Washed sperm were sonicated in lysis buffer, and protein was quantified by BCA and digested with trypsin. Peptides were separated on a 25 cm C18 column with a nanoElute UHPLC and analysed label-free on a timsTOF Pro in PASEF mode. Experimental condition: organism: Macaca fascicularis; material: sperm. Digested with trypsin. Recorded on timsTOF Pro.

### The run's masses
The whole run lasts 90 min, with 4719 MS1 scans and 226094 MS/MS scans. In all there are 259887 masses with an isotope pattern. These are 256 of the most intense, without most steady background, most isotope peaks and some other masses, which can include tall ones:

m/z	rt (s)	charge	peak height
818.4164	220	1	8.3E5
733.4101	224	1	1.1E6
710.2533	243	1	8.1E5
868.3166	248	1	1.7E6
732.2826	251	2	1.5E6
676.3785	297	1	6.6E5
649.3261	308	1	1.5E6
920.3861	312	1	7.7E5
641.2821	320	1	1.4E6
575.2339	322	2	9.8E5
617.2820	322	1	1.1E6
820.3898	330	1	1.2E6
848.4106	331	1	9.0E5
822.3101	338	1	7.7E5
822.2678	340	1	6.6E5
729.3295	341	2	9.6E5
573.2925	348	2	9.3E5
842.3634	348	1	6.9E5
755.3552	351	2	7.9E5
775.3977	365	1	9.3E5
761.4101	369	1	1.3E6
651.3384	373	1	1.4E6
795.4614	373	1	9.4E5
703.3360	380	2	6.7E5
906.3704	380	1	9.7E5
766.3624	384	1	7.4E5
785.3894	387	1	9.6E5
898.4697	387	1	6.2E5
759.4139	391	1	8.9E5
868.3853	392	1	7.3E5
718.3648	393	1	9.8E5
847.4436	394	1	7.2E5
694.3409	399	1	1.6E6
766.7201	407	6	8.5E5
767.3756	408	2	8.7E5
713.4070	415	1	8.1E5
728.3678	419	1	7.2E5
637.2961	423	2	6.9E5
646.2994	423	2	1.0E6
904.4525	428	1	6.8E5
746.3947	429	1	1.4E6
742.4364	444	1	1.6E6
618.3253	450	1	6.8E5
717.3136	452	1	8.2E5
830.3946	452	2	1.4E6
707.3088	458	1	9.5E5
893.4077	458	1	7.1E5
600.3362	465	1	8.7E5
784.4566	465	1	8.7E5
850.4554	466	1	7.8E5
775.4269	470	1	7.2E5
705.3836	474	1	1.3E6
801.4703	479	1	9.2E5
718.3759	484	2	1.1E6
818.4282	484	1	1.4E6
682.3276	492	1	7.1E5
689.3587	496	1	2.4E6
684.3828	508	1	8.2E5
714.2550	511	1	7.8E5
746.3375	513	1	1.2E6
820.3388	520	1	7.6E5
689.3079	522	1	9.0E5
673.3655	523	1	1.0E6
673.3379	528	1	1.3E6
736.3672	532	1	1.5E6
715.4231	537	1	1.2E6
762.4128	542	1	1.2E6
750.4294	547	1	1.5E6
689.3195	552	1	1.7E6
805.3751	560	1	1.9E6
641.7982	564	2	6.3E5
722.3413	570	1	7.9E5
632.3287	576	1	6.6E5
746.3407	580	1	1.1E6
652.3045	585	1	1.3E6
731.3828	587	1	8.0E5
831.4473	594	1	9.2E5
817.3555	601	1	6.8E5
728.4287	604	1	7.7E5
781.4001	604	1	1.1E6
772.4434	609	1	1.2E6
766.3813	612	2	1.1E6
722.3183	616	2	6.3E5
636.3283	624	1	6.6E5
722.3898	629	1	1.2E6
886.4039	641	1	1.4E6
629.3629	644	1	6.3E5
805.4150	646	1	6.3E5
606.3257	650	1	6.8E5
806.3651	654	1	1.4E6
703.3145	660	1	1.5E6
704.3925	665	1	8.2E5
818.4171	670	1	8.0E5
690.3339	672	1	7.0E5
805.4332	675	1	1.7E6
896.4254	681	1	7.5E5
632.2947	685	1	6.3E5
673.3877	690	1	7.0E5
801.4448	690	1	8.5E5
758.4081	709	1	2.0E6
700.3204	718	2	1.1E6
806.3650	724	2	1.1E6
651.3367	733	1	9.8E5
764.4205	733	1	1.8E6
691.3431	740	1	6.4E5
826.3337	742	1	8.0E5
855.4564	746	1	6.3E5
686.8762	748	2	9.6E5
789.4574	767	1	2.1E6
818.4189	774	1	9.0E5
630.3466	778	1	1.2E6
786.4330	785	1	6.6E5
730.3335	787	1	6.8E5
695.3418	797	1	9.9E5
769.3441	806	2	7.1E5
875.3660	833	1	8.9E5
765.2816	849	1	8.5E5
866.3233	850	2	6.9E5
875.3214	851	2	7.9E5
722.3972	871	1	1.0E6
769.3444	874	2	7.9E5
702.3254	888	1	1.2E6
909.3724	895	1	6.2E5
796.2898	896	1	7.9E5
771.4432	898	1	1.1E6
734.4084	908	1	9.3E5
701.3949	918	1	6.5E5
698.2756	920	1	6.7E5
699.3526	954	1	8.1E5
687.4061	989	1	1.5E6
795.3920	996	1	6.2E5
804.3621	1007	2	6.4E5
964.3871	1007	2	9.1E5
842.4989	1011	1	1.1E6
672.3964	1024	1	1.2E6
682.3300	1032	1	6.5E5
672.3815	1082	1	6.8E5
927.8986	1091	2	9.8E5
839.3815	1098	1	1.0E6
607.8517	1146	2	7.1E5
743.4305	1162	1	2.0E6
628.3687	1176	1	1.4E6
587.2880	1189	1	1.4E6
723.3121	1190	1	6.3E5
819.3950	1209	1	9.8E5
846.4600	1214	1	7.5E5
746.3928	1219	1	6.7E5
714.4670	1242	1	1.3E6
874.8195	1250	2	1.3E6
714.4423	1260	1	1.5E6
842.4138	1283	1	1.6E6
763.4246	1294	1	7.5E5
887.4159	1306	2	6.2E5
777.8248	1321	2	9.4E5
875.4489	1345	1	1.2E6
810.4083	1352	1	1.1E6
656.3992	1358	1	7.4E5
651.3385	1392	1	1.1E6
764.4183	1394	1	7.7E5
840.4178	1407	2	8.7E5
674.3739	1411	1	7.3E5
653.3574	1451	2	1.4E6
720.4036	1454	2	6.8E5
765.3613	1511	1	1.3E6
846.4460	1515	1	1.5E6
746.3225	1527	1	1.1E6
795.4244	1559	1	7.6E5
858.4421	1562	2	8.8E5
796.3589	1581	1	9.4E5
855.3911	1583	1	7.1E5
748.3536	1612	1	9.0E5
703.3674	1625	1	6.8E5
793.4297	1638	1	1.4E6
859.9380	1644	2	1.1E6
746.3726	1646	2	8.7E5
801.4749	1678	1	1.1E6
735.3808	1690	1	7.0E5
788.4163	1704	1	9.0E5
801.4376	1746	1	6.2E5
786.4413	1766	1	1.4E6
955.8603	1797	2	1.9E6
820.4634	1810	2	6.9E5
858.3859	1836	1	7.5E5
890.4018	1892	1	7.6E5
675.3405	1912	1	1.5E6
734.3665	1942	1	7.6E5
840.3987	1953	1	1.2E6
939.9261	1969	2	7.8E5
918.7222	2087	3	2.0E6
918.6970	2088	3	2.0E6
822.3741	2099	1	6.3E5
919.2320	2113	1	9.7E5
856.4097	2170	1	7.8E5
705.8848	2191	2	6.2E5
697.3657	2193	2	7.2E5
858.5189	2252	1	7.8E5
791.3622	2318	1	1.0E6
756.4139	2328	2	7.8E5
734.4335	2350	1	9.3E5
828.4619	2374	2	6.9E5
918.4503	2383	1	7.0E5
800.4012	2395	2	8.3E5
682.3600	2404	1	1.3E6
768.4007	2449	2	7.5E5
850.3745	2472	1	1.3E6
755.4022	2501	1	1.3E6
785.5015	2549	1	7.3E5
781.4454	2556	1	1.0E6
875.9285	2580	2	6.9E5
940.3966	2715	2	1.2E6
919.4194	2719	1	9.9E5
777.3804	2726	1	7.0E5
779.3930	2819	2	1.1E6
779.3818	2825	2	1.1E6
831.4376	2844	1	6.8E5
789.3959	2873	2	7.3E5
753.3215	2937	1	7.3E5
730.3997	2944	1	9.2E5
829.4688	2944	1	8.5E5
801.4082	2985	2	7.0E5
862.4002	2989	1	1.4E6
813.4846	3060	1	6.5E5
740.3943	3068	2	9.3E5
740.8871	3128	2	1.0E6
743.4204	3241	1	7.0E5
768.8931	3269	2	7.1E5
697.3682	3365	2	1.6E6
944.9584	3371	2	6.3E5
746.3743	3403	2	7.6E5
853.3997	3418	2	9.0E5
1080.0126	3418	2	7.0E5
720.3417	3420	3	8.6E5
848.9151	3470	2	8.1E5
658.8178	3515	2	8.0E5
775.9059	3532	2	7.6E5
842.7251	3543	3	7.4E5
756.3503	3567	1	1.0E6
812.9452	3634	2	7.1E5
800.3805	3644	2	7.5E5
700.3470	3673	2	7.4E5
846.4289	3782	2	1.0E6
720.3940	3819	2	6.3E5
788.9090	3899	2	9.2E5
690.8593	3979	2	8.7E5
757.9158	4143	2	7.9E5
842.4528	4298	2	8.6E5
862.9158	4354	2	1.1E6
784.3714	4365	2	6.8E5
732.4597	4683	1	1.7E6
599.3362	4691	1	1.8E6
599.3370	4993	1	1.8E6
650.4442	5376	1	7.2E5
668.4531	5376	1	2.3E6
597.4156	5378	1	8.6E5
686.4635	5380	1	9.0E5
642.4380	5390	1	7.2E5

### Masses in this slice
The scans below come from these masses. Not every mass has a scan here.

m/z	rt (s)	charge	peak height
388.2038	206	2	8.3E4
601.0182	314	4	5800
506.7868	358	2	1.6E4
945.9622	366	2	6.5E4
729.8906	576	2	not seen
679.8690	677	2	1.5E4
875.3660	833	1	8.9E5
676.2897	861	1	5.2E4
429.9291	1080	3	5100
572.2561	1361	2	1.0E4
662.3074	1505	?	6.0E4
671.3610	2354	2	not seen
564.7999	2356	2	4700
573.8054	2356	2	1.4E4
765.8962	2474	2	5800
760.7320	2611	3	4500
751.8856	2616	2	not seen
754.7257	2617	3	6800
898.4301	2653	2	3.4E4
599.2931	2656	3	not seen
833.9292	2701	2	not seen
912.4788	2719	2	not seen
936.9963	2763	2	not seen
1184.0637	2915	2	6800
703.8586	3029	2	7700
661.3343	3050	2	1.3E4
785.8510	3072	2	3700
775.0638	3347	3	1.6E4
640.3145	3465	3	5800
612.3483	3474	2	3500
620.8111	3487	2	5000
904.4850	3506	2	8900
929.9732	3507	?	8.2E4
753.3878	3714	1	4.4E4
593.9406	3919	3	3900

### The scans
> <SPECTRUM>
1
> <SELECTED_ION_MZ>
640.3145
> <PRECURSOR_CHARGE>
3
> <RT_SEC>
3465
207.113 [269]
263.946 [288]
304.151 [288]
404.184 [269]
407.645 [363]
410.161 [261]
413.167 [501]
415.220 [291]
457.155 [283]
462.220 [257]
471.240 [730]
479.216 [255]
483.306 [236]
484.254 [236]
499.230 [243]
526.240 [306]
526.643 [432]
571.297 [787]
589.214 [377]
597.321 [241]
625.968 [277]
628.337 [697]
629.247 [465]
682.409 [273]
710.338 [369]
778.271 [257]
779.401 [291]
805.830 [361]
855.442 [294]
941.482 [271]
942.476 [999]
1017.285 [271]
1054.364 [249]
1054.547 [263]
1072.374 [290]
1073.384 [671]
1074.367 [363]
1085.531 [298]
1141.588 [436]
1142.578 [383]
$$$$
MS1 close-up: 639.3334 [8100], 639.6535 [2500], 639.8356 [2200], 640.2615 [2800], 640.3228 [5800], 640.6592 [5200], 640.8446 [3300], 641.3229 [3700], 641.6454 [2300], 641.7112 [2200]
Annotation: 682.409 y6, 941.482 y9, 471.240 y9 2+, 1054.547 y10, 1141.588 y11, 571.297 y11 2+, 779.401 y7-H2O, 207.113 a2
Putative peptide: SFEDSVISLSGDHSIIGR - toss-up, 60%

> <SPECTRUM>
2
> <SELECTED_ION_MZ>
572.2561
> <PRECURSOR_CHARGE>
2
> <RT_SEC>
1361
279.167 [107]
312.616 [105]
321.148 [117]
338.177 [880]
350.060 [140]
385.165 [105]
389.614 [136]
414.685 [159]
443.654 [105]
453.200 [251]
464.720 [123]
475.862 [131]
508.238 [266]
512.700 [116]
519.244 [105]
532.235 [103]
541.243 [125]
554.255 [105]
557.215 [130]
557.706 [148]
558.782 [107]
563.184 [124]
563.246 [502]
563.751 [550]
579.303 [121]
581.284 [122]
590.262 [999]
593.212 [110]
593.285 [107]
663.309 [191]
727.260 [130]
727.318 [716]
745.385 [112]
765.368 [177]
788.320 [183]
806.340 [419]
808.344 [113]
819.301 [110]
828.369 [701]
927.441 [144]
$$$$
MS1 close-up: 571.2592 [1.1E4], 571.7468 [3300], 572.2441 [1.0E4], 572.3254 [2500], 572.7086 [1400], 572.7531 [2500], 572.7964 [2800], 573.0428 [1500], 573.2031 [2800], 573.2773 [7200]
Annotation: 338.177 y2, 453.200 y3, 590.262 y4, 727.318 y5, 828.369 y6, 414.685 y6 2+, 927.441 y7, 554.255 b5, 806.340 b7, 321.148 y2-NH3, 788.320 b7-H2O, 563.246 precursor-H2O 2+, 563.751 precursor-NH3 2+
Putative peptide: ESVTHHDYR - near certain, 99%

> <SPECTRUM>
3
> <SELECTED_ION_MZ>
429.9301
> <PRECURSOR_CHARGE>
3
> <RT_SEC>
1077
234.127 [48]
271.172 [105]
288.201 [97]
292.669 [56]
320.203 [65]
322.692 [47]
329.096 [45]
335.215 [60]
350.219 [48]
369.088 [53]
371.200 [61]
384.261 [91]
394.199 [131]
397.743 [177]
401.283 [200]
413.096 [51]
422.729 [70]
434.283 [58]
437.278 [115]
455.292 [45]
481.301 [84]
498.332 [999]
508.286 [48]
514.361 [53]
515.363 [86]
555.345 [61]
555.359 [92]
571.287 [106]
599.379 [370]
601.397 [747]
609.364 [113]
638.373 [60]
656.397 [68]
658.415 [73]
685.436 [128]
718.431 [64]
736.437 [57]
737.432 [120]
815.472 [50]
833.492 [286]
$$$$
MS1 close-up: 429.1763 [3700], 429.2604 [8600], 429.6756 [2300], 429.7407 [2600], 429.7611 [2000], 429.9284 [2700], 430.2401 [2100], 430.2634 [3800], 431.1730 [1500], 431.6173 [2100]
Annotation: 288.201 y2, 401.283 y3, 498.332 y4, 599.379 y5, 736.437 y6, 833.492 y7, 481.301 y8 2+, 455.292 b4, 271.172 y2-NH3, 384.261 y3-NH3, 718.431 y6-H2O, 815.472 y7-H2O, 437.278 b4-H2O
Putative peptide: QVVKPHTPLIR - near certain, 99%

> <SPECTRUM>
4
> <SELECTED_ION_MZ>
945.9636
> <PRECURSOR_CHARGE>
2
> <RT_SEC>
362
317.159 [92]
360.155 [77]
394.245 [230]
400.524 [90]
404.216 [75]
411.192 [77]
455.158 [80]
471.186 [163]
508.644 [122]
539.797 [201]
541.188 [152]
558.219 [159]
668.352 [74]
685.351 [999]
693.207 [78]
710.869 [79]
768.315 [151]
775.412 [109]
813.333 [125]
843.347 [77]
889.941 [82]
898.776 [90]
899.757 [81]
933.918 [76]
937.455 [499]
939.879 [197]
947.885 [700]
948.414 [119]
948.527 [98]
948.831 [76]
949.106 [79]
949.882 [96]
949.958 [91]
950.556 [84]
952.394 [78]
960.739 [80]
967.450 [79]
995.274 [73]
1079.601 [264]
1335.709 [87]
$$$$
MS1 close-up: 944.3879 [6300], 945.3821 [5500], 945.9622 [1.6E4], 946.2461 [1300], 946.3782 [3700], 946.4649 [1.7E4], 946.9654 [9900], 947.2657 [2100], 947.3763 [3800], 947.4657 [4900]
Annotation: 404.216 y3, 685.351 y6, 539.797 y10 2+, 710.869 y14 2+, 471.186 b4, 558.219 b5, 813.333 b8, 541.188 b5-NH3, 937.455 precursor-NH3 2+
Putative peptide: NNNQSPSAPPAKPPSTQR - toss-up, 60%

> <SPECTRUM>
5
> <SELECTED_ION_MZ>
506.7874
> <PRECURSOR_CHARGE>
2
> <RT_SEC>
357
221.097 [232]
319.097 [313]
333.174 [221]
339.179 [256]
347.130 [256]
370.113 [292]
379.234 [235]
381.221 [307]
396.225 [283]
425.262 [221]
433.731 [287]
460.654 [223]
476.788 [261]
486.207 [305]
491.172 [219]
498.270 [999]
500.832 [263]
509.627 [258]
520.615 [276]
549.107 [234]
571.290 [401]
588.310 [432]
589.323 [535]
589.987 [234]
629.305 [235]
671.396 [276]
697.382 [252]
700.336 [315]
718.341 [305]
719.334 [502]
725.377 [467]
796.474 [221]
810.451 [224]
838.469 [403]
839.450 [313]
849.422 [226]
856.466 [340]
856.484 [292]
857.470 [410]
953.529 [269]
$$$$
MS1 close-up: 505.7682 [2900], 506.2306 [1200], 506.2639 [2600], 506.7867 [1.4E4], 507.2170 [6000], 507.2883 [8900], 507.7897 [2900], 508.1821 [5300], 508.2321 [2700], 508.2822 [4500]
Annotation: 425.262 y3, 671.396 y5, 856.484 y7, 725.377 b6, 838.469 b7, 839.450 y7-NH3, 571.290 b5-NH3
Putative peptide: RGQVFHLR - very likely, 95%

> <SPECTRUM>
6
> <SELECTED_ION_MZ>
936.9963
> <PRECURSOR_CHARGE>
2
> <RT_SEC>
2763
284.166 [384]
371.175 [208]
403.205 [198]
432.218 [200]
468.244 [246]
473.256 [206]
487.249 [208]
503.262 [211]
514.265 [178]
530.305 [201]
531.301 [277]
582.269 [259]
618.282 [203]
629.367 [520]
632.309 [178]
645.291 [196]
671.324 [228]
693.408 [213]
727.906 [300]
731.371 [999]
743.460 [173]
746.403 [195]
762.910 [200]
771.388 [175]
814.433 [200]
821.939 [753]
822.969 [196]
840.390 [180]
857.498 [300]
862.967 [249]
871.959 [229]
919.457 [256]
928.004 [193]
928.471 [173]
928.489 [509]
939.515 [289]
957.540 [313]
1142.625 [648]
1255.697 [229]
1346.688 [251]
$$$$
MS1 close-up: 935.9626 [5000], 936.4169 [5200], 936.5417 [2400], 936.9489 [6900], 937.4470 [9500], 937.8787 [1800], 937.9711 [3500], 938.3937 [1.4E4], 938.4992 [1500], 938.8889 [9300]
Annotation: 284.166 y2, 530.305 y4, 629.367 y5, 957.540 y8, 1142.625 y10, 1255.697 y11, 821.939 y15 2+, 403.205 b4, 618.282 b6, 731.371 b7, 939.515 y8-H2O, 762.910 y14-NH3 2+, 862.967 y16-NH3 2+, 928.004 precursor-H2O 2+, 928.489 precursor-NH3 2+
Putative peptide: MVTASQLGQTNLVFVHK - near certain, 99%

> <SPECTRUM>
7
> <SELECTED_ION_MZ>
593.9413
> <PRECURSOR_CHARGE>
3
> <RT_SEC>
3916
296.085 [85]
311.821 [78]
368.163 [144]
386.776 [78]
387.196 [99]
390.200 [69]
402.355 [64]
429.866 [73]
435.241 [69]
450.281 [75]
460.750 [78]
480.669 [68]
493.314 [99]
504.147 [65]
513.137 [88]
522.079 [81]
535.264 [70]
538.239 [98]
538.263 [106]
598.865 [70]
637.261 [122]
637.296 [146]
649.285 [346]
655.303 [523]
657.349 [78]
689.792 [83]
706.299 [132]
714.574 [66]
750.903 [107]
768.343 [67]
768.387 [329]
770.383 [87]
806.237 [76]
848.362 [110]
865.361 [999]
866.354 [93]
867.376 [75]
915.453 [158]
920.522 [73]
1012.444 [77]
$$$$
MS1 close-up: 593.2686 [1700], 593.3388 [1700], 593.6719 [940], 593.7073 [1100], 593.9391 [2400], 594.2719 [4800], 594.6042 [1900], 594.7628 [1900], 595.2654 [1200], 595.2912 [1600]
Annotation: 655.303 y5, 768.387 y6, 915.453 y7, 387.196 b3, 649.285 b5, 865.361 b7, 637.296 y5-H2O, 390.200 internal FLE
Putative peptide: RTEFDTDFLEFMTK - very likely, 90%

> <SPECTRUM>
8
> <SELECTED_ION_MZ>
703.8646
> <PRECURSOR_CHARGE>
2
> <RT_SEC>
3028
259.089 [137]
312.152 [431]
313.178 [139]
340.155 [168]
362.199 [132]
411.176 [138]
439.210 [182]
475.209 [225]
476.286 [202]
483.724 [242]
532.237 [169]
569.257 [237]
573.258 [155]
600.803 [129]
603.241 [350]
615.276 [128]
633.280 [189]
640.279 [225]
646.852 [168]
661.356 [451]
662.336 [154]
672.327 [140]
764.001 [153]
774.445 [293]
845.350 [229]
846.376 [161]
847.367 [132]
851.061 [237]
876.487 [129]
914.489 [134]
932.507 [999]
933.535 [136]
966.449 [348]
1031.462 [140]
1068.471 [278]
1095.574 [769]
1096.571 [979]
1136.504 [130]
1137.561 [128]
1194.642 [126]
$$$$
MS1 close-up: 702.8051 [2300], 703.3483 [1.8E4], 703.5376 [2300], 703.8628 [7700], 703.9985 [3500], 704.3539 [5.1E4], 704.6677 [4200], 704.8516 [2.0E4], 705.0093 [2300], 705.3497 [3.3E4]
Annotation: 362.199 y3, 661.356 y5, 774.445 y6, 932.507 y8, 1095.574 y9, 1194.642 y10, 312.152 b3, 475.209 b4, 532.237 b5, 633.280 b6, 914.489 y8-H2O, 615.276 b6-H2O, 1096.571 y9 isotope
Putative peptide: DPVYGTIWLQSK - near certain, 99%

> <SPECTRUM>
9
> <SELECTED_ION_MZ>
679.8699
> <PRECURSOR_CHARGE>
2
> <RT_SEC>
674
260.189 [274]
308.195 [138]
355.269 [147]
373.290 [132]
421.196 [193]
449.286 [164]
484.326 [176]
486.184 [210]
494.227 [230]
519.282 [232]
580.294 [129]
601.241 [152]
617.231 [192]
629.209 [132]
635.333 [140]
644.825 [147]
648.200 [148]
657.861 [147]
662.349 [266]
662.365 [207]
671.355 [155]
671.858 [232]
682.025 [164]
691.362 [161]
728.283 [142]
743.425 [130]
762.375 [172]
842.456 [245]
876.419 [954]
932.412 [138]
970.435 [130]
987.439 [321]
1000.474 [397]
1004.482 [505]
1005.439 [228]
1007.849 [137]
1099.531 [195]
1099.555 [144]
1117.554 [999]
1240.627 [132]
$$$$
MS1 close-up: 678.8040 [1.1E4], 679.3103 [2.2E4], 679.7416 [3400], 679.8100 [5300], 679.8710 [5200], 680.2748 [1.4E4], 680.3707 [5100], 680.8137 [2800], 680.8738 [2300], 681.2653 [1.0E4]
Annotation: 762.375 y6, 876.419 y7, 1004.482 y8, 1117.554 y9, 355.269 b3, 1000.474 b8, 1099.555 b9, 987.439 y8-NH3, 494.227 y8-NH3 2+, 671.355 precursor-NH3 2+, 671.858 precursor-NH3 2+ isotope
Putative peptide: KLIQNQDC(cam)VLK - near certain, 99%

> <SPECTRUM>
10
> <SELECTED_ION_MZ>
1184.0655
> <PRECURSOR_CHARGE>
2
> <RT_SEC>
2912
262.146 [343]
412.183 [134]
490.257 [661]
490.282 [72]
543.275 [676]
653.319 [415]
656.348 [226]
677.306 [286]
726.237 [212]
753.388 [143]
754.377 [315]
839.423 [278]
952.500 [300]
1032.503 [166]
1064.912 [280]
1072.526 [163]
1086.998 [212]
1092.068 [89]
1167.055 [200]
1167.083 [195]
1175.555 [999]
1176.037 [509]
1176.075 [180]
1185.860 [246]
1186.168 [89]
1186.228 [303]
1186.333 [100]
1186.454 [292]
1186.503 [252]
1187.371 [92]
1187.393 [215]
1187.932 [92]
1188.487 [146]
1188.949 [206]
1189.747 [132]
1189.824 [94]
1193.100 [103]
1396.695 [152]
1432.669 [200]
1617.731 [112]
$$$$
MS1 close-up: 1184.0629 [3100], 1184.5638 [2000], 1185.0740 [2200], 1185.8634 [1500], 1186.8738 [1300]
Annotation: 490.257 y4, 653.319 y5, 839.423 y7, 952.500 y8, 1396.695 y12, 543.275 b6, 1072.526 b11, 412.183 b5-H2O, 753.388 b8-NH3, 1175.555 precursor-NH3 2+
Putative peptide: PSSTGLINSNTDNNLSVYDLSR - very likely, 90%

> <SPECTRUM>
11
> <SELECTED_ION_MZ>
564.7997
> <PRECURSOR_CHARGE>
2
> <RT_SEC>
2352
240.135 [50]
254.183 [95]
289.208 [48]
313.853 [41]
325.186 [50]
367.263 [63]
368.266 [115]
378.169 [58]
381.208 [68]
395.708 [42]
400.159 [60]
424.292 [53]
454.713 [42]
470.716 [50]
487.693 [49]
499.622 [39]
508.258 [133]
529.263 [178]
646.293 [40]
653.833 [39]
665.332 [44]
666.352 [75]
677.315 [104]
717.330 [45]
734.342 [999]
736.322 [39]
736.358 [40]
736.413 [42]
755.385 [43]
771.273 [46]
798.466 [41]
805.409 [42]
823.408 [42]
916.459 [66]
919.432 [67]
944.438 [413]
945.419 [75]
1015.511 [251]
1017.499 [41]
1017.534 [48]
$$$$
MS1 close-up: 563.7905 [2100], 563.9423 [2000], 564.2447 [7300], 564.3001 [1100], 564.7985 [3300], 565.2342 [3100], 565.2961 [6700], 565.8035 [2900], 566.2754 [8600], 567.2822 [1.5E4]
Annotation: 677.315 y5, 734.342 y6, 1015.511 y9, 508.258 y9 2+, 254.183 a3
Putative peptide: IVS(-h2o)IGLEEMR - toss-up, 40%

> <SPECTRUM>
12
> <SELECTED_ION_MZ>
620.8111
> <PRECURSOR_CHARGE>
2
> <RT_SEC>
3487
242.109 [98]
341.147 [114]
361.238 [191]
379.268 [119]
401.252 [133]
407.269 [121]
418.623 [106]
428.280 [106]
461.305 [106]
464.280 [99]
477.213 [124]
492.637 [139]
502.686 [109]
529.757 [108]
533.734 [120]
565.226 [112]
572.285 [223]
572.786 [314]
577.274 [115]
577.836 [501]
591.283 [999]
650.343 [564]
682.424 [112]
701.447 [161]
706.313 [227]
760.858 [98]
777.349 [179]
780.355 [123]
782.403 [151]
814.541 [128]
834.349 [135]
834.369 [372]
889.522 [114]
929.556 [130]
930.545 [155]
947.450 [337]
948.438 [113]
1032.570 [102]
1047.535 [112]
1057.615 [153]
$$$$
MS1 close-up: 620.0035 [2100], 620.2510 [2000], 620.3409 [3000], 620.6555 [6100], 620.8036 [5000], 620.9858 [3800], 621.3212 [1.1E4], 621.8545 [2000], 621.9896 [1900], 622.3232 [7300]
Annotation: 591.283 y5, 706.313 y6, 777.349 y7, 834.369 y8, 947.450 y9, 572.285 y11 2+, 407.269 b4, 464.280 b5, 650.343 b7, 477.213 y4-NH3, 379.268 a4, 572.786 y11 2+ isotope
Putative peptide: PPVLGADPFGDR - near certain, 99%

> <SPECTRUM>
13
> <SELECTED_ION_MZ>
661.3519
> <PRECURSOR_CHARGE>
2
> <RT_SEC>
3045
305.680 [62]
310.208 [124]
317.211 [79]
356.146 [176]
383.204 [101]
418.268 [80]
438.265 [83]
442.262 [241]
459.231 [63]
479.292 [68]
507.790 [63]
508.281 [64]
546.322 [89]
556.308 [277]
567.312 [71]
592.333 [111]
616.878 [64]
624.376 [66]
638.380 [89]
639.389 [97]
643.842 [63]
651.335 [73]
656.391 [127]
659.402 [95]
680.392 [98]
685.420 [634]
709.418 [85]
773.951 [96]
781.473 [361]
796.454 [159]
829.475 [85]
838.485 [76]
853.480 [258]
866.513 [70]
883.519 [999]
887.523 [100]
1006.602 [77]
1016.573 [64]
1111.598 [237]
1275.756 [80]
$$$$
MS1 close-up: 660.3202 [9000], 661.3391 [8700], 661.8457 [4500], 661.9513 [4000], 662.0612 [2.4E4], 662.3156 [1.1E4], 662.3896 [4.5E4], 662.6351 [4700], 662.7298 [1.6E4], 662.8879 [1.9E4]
Annotation: 546.322 y5, 659.402 y6, 796.454 y7, 853.480 y8, 356.146 b3
Putative peptide: PEEIGHLTGLQK - very likely, 90%

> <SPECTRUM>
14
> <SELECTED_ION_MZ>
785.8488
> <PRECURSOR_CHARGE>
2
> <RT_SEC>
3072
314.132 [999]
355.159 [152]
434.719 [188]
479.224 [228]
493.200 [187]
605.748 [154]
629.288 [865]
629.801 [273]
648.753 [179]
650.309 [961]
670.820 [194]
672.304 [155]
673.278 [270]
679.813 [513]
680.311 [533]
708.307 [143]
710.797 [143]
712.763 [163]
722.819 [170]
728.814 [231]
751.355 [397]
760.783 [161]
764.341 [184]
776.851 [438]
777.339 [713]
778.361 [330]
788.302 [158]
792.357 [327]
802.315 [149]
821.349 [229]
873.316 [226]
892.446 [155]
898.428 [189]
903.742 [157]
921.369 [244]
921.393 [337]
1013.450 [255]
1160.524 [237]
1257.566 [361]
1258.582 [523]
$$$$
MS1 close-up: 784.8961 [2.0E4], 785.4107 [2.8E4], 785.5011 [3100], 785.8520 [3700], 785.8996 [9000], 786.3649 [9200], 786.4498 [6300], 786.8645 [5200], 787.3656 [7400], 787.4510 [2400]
Annotation: 650.309 y5, 751.355 y6, 898.428 y7, 1013.450 y8, 1160.524 y9, 1257.566 y10, 629.288 y10 2+, 679.813 y11 2+, 314.132 b3, 673.278 b6, 921.393 b8, 728.814 y12-NH3 2+, 776.851 precursor-H2O 2+, 777.339 precursor-NH3 2+, 680.311 y11 2+ isotope
Putative peptide: PDTPFDFTPENYK - near certain, 99%

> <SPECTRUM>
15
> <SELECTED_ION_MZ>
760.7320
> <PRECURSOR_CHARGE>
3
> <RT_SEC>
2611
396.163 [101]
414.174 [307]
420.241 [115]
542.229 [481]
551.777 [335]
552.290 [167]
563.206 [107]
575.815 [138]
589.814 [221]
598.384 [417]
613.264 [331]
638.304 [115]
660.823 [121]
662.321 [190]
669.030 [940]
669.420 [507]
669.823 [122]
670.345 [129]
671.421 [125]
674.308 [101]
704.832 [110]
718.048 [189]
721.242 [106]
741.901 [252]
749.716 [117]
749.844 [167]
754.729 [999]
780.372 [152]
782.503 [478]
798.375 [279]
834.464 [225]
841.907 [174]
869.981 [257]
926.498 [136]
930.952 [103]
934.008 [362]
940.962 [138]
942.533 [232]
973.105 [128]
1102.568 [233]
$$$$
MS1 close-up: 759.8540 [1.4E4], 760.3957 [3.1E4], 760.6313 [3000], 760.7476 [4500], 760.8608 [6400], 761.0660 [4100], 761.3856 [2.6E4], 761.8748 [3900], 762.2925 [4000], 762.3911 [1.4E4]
Annotation: 598.384 y6, 669.420 y7, 782.503 y8, 942.533 y9, 1102.568 y10, 551.777 y10 2+, 741.901 y14 2+, 834.464 y16 2+, 869.981 y17 2+, 934.008 y18 2+, 414.174 b3, 542.229 b4, 613.264 b5, 798.375 b7, 589.814 b11 2+, 669.823 b12 2+, 749.844 b13 2+, 841.907 b15 2+, 396.163 b3-H2O, 780.372 b7-H2O, 660.823 b12-H2O 2+, 930.952 b17-H2O 2+, 754.729 precursor-H2O 3+
Putative peptide: EFHQAGKPIGLC(cam)C(cam)IAPVLAAK - very likely, 90%

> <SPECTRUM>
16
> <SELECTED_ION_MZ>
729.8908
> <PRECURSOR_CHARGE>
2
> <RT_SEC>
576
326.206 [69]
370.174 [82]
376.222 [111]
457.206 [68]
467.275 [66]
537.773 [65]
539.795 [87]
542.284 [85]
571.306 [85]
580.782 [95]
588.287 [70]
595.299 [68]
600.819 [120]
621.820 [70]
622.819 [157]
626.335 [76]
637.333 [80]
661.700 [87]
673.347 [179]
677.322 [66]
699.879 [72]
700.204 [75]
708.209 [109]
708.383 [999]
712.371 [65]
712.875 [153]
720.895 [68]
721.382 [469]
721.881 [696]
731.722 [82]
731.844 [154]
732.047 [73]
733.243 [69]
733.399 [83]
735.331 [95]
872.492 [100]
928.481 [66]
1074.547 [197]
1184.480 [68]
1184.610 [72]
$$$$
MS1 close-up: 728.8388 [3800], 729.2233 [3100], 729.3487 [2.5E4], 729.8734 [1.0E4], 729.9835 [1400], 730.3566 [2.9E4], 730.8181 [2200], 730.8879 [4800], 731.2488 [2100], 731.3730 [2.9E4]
Annotation: none
Putative peptide: unknown

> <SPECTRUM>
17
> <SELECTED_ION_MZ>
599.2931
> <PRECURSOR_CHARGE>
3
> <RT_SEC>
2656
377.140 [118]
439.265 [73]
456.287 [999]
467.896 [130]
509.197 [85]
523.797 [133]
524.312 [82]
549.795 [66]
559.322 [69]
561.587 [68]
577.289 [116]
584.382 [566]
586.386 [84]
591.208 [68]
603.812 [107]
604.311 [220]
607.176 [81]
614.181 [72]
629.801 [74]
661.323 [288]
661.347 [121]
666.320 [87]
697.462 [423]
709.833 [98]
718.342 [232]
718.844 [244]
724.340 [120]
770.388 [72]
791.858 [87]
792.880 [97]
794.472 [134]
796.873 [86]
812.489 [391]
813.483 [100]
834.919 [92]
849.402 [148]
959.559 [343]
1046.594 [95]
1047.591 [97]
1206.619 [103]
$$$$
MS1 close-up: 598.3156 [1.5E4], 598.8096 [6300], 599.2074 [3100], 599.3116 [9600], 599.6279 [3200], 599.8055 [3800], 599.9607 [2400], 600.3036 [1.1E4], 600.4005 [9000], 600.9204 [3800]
Annotation: 456.287 y4, 584.382 y5, 697.462 y6, 812.489 y7, 959.559 y8, 1046.594 y9, 523.797 y9 2+, 1206.619 y10, 603.812 y10 2+, 661.323 y11 2+, 718.342 y12 2+, 439.265 y4-NH3, 794.472 y7-H2O, 709.833 y12-NH3 2+, 377.140 internal FND, 718.844 y12 2+ isotope, 1047.591 y9 isotope
Putative peptide: VNFNDC(cam)SFDLKPLAR - near certain, 99%

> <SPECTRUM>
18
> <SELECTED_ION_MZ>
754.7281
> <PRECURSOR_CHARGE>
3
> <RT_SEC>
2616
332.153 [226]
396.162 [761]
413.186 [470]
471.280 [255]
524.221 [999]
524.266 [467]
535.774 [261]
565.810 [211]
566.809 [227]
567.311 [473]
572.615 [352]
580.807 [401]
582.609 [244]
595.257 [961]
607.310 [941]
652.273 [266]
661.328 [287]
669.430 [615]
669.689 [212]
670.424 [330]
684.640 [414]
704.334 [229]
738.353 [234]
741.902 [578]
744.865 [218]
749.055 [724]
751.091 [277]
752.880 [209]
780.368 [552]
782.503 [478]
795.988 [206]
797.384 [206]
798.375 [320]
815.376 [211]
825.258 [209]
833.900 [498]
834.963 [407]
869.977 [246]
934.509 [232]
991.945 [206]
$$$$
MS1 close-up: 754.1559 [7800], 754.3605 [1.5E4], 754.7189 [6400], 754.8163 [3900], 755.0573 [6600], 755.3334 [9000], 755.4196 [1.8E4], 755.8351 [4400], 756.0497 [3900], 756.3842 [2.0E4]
Annotation: 782.503 y8, 741.902 y14 2+, 869.977 y17 2+, 396.162 b3, 524.221 b4, 595.257 b5, 652.273 b6, 780.368 b7, 524.266 b10 2+, 580.807 b11 2+, 797.384 b14 2+, 749.055 precursor-NH3 3+, 413.186 internal FHQ
Putative peptide: (pyro)-EFHQAGKPIGLC(cam)C(cam)IAPVLAAK - toss-up, 40%

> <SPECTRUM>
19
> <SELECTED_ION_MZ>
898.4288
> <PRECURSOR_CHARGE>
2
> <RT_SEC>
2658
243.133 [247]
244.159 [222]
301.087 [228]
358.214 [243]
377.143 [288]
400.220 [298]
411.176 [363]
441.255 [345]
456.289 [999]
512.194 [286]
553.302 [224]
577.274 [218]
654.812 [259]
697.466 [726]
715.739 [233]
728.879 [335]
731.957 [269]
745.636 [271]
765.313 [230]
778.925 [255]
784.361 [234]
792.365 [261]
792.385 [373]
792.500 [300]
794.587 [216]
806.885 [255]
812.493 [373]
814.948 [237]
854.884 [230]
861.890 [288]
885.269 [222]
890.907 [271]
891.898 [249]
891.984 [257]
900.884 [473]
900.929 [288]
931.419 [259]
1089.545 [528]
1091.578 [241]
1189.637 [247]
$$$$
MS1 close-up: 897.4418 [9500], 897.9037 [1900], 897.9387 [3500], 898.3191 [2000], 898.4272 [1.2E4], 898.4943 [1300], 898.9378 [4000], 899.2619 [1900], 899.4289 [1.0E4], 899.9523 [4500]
The same neutral mass as scan 17, at another charge and at about the same time. Recurring here: that scan's y4, y6 and y7.
Annotation: 456.289 y4, 697.466 y6, 812.493 y7
Putative peptide: VNFNDC(cam)SFDLKPLAR - toss-up, 60%

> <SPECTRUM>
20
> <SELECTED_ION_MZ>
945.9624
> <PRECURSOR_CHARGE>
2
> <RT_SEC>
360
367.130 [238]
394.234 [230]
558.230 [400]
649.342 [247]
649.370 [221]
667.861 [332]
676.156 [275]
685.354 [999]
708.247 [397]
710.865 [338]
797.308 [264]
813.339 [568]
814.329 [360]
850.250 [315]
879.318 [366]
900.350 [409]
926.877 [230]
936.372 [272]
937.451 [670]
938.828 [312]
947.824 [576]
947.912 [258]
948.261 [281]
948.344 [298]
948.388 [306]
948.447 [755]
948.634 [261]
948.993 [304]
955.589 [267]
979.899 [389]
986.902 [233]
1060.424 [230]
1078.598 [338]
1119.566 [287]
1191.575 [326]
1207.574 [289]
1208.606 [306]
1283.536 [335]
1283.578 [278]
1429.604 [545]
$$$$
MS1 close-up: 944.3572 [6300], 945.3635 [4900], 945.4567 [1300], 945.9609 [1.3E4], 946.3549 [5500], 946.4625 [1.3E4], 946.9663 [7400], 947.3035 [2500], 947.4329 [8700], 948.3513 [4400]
Annotation: 685.354 y6, 1078.598 y10, 558.230 b5, 813.339 b8, 937.451 precursor-NH3 2+
Putative peptide: NNNQSPSAPPAKPPSTQR - toss-up, 40%

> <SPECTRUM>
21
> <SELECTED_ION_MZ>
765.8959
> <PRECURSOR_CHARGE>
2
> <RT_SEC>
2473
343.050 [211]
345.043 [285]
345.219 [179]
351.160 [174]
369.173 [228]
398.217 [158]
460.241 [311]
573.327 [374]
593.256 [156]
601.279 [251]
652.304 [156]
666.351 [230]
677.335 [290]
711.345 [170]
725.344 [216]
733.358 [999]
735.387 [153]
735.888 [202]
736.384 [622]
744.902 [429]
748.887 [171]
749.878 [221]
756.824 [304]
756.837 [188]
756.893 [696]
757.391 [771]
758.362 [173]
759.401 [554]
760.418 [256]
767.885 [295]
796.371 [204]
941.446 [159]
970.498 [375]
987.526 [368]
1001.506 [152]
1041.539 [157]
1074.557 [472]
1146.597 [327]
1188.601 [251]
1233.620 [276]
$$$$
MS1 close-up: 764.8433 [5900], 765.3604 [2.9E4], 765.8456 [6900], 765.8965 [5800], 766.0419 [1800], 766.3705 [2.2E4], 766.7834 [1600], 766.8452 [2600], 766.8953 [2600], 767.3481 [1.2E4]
Annotation: 345.219 y3, 460.241 y4, 573.327 y5, 759.401 y6, 987.526 y8, 1074.557 y9, 666.351 y12 2+, 601.279 b7, 970.498 y8-NH3, 369.173 b4-NH3, 941.446 b9-NH3, 756.893 precursor-H2O 2+, 757.391 precursor-NH3 2+
Putative peptide: QAVSASGK(carb)WLDGIR - toss-up, 40%

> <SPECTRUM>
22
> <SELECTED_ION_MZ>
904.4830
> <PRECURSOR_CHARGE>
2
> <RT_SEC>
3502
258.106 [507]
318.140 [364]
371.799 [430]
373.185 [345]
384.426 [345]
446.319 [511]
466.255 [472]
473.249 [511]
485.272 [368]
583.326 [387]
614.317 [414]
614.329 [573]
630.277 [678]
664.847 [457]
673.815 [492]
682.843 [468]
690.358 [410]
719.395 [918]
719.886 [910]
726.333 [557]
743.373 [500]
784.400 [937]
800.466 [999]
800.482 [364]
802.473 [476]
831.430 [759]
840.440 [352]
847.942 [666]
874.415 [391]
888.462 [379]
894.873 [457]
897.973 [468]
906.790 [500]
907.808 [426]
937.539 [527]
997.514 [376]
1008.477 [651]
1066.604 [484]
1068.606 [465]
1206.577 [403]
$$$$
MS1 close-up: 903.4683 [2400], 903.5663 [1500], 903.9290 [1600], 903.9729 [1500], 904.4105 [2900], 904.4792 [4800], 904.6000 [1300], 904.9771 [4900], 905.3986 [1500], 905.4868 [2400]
Annotation: 800.482 y8, 937.539 y9, 719.395 y13 2+, 847.942 y15 2+, 630.277 b5, 743.373 b6, 1008.477 b8, 1206.577 b10, 682.843 b12 2+, 831.430 b15 2+, 726.333 b6-NH3, 673.815 b12-H2O 2+, 373.185 internal MQI
Putative peptide: LQEMQIQHPTASLIAK - near certain, 99%

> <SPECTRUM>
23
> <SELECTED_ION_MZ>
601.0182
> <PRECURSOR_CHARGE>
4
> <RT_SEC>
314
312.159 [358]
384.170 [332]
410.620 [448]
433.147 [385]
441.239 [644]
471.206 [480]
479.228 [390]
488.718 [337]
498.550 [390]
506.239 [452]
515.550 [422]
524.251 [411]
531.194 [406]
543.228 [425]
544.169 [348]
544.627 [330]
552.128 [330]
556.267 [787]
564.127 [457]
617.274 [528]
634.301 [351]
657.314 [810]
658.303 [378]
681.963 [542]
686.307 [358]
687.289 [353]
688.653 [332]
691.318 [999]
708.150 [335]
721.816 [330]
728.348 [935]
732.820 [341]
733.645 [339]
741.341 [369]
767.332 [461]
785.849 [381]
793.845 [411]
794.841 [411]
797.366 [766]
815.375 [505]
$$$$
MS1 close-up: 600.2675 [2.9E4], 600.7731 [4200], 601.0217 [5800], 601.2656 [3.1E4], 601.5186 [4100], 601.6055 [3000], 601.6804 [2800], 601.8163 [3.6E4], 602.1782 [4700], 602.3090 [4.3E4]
Annotation: 312.159 y3, 506.239 y5, 634.301 y6, 691.318 y7, 793.845 y16 2+, 441.239 b5, 556.267 b6, 657.314 b7, 728.348 b8, 815.375 b9, 617.274 y6-NH3, 797.366 b9-H2O
Putative peptide: KGPASDTASPTGHASDTEGQGHVHG - very likely, 90%

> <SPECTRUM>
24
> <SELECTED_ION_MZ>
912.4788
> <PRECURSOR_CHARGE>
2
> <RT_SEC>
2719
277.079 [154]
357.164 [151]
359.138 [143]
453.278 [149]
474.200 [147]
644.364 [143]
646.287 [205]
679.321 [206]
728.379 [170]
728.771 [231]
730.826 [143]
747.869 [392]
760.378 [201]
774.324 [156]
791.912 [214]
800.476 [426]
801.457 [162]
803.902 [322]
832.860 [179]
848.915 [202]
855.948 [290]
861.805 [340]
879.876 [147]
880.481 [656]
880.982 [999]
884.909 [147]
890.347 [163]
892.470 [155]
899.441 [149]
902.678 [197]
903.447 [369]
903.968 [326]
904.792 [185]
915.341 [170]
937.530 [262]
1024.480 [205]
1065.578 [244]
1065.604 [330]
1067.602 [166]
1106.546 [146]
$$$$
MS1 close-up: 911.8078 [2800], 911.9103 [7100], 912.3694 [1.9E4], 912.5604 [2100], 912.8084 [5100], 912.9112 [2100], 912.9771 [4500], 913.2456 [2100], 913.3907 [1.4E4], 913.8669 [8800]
Compared with scan 22, this peptide measures about 15.99 Da heavier. Recurring here: that scan's y8 and y9. Moved by the same mass, divided by the ion's charge: that scan's b8 to 1024.480, y15 2+ to 855.948.
Annotation: 800.476 y8, 937.530 y9, 1065.604 y10, 791.912 y14 2+, 855.948 y15 2+, 646.287 b5, 1024.480 b8, 803.902 b14 2+, 880.481 precursor-CH4SO 2+, 903.968 precursor-NH3 2+, 880.982 precursor-CH4SO 2+ isotope
Putative peptide: LQEM(ox)QIQHPTASLIAK - very likely, 85%

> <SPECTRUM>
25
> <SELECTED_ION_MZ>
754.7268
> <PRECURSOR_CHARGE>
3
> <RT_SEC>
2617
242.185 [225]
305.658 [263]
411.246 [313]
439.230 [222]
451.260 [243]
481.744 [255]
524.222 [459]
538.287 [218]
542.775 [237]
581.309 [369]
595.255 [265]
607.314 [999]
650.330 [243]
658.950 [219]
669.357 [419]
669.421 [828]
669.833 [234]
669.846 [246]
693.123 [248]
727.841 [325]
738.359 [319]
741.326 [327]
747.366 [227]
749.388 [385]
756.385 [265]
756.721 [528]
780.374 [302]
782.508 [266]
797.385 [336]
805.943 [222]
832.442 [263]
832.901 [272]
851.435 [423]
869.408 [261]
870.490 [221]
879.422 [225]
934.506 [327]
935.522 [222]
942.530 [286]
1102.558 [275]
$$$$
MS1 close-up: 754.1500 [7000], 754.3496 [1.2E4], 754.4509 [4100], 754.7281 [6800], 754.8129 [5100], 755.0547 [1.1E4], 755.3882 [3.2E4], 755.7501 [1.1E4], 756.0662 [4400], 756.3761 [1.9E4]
Annotation: 669.421 y7, 782.508 y8, 942.530 y9, 1102.558 y10, 805.943 y15 2+, 524.222 b4, 595.255 b5, 780.374 b7, 797.385 b14 2+, 832.901 b15 2+
Putative peptide: (pyro)-EFHQAGKPIGLC(cam)C(cam)IAPVLAAK - long shot, 25%

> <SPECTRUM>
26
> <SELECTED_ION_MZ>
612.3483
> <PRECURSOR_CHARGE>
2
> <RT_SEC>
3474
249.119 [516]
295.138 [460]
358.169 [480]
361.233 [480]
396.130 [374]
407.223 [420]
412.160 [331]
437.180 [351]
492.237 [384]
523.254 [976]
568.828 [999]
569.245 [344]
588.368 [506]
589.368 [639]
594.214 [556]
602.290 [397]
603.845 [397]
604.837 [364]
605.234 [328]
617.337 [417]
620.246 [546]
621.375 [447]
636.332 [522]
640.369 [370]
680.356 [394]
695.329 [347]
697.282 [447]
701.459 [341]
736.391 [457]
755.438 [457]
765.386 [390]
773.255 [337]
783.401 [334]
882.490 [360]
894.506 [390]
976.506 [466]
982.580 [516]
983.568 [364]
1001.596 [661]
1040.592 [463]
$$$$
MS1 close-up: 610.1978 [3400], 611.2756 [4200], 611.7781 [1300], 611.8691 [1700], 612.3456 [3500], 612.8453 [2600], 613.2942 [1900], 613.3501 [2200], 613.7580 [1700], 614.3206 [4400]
Annotation: none
Putative peptide: not identified

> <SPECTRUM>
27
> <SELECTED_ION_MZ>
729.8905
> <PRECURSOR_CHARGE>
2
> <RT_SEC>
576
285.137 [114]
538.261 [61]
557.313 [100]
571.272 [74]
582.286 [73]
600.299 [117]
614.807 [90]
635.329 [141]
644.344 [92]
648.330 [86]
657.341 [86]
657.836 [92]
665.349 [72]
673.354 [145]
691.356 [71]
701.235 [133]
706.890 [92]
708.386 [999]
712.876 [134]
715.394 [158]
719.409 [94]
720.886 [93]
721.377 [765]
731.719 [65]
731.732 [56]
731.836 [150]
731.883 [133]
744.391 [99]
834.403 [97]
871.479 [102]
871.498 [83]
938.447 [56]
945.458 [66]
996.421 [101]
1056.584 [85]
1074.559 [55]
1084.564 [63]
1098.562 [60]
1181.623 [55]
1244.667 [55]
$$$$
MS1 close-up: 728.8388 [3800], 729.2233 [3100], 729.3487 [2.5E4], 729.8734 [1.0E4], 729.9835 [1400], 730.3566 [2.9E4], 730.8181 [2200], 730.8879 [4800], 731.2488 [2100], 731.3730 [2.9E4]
Annotation: 715.394 y7, 871.498 y8, 1244.667 y11, 673.354 y12 2+, 744.391 b6, 571.272 b5-NH3, 648.330 b12-NH3 2+, 720.886 precursor-H2O 2+, 721.377 precursor-NH3 2+
Putative peptide: LTK(carb)SDRPELTGAK - long shot, 30%

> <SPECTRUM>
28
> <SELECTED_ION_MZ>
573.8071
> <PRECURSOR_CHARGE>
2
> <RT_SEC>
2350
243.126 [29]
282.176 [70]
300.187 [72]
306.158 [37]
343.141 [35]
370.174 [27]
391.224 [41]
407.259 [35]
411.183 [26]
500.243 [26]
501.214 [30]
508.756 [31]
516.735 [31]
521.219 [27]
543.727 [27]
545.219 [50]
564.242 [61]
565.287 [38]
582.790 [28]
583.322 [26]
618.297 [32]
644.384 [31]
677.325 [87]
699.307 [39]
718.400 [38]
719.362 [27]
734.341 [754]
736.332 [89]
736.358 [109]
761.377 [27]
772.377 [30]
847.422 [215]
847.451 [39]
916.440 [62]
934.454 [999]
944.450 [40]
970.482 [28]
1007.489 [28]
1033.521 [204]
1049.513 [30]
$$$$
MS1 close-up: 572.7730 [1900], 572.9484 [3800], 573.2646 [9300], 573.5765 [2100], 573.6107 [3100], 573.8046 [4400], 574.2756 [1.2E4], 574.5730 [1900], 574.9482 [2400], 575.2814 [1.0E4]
Annotation: 306.158 y2, 564.242 y4, 677.325 y5, 734.341 y6, 847.422 y7, 934.454 y8, 1033.521 y9, 300.187 b3, 916.440 y8-H2O, 508.756 y9-NH3 2+, 282.176 b3-H2O, 565.287 precursor-NH3 2+
Putative peptide: IVSIGLEEMR - near certain, 99%

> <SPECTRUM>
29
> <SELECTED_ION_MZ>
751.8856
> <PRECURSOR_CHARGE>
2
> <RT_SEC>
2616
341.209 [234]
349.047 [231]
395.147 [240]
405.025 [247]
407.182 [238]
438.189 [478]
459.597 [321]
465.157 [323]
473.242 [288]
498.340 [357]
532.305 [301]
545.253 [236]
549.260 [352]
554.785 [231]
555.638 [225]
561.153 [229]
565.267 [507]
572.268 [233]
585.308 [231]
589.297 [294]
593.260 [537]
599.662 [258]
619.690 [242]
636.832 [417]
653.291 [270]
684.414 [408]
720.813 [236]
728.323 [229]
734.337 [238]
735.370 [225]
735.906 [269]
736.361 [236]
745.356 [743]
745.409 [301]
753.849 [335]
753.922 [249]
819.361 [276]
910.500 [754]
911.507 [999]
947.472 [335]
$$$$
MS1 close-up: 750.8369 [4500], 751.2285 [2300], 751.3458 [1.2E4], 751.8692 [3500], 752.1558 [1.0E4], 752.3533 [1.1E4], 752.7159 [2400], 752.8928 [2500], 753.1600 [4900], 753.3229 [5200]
Annotation: 498.340 y4, 684.414 y5, 910.500 y7, 593.260 b5, 819.361 b7, 438.189 b4-H2O, 565.267 a5
Putative peptide: PETQHPEWPLLR - toss-up, 55%

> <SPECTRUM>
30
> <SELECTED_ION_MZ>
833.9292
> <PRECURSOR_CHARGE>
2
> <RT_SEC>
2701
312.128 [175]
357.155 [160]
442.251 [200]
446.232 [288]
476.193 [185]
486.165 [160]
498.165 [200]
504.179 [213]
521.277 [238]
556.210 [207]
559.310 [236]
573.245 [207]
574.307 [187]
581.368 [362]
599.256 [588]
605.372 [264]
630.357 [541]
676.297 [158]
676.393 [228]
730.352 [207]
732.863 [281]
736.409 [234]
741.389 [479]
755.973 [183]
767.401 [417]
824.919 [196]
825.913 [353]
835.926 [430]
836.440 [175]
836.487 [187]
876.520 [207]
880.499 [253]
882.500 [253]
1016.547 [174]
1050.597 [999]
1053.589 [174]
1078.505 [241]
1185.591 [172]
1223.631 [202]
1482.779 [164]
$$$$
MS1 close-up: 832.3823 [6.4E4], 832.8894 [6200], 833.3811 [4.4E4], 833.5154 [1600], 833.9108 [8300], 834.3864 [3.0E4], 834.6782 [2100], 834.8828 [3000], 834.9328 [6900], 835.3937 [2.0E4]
Annotation: 446.232 y4, 559.310 y5, 630.357 y6, 767.401 y7, 880.499 y8, 1050.597 y10, 741.389 y14 2+, 504.179 b5, 732.863 y14-NH3 2+, 486.165 b5-H2O, 599.256 b6-H2O, 824.919 precursor-H2O 2+
Putative peptide: NAC(cam)GTIGLIHAIANNK - near certain, 99%

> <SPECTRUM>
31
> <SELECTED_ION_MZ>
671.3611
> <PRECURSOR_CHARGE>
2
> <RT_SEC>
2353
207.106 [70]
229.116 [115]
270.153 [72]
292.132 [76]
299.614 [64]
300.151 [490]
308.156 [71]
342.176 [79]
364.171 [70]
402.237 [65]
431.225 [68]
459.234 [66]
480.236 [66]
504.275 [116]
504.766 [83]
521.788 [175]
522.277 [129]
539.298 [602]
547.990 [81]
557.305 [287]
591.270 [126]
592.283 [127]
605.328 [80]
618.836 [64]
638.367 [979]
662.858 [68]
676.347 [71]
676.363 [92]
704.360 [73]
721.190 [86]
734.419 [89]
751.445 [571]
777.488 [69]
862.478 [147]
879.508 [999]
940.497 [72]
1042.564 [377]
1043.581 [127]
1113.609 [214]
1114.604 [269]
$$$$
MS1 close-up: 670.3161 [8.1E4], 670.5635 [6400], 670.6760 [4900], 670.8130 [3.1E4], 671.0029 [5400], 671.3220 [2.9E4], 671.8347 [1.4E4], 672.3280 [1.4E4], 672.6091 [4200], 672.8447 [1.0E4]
Annotation: 402.237 y3, 539.298 y4, 638.367 y5, 751.445 y6, 879.508 y7, 1042.564 y8, 521.788 y8 2+, 1113.609 y9, 557.305 y9 2+, 229.116 b2, 300.151 b3, 591.270 b5, 704.360 b6, 522.277 y4-NH3, 734.419 y6-NH3, 862.478 y7-NH3, 605.328 y10-NH3 2+, 676.363 a6, 504.275 internal YQLV, 1114.604 y9 isotope
Putative peptide: DIAYQLVHNIR - near certain, 99%

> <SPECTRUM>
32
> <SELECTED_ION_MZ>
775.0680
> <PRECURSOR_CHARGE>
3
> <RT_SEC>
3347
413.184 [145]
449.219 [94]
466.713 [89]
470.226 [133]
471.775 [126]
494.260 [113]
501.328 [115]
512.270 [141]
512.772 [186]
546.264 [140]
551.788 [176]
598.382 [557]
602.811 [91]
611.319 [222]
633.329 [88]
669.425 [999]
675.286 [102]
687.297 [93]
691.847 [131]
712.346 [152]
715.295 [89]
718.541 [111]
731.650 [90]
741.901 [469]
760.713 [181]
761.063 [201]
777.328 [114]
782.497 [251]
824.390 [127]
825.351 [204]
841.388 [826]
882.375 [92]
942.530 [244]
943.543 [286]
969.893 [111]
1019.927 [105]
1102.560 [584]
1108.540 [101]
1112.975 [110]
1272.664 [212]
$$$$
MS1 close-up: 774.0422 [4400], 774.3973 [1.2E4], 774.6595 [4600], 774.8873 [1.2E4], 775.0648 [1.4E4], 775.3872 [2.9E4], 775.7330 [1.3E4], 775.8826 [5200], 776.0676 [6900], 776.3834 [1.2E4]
Annotation: 501.328 y5, 598.382 y6, 669.425 y7, 782.497 y8, 942.530 y9, 471.775 y9 2+, 1102.560 y10, 551.788 y10 2+, 1272.664 y12, 741.901 y14 2+, 841.388 b7, 1108.540 b10, 611.319 b11 2+, 546.264 b10-NH3 2+, 602.811 b11-NH3 2+
Putative peptide: EFHQAGK(carb)PIGLC(cam)C(cam)IAPVLAAK - toss-up, 40%

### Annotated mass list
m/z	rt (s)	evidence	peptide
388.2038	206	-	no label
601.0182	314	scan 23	KGPASDTASPTGHASDTEGQGHVHG
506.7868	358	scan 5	RGQVFHLR
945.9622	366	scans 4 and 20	NNNQSPSAPPAKPPSTQR (uncertain)
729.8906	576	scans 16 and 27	LTK(carb)SDRPELTGAK (only a guess)
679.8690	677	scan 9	KLIQNQDC(cam)VLK
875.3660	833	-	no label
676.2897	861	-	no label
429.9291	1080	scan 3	QVVKPHTPLIR
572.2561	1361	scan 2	ESVTHHDYR
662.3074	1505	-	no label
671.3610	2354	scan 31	DIAYQLVHNIR
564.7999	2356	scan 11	IVS(-h2o)IGLEEMR (only a guess)
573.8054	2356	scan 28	IVSIGLEEMR
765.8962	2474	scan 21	QAVSASGK(carb)WLDGIR (only a guess)
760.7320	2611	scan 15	EFHQAGKPIGLC(cam)C(cam)IAPVLAAK
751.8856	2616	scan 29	PETQHPEWPLLR (uncertain)
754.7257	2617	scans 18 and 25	(pyro)-EFHQAGKPIGLC(cam)C(cam)IAPVLAAK (only a guess)
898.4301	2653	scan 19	VNFNDC(cam)SFDLKPLAR (uncertain)
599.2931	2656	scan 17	VNFNDC(cam)SFDLKPLAR
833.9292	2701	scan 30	NAC(cam)GTIGLIHAIANNK
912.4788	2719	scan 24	LQEM(ox)QIQHPTASLIAK
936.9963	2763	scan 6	MVTASQLGQTNLVFVHK
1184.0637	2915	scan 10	PSSTGLINSNTDNNLSVYDLSR
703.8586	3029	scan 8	DPVYGTIWLQSK
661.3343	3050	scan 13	PEEIGHLTGLQK
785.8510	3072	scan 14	PDTPFDFTPENYK
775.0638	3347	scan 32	EFHQAGK(carb)PIGLC(cam)C(cam)IAPVLAAK (only a guess)
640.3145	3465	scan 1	SFEDSVISLSGDHSIIGR (uncertain)
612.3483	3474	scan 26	no label
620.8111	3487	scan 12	PPVLGADPFGDR
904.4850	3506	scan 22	LQEMQIQHPTASLIAK
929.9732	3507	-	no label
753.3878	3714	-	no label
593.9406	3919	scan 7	RTEFDTDFLEFMTK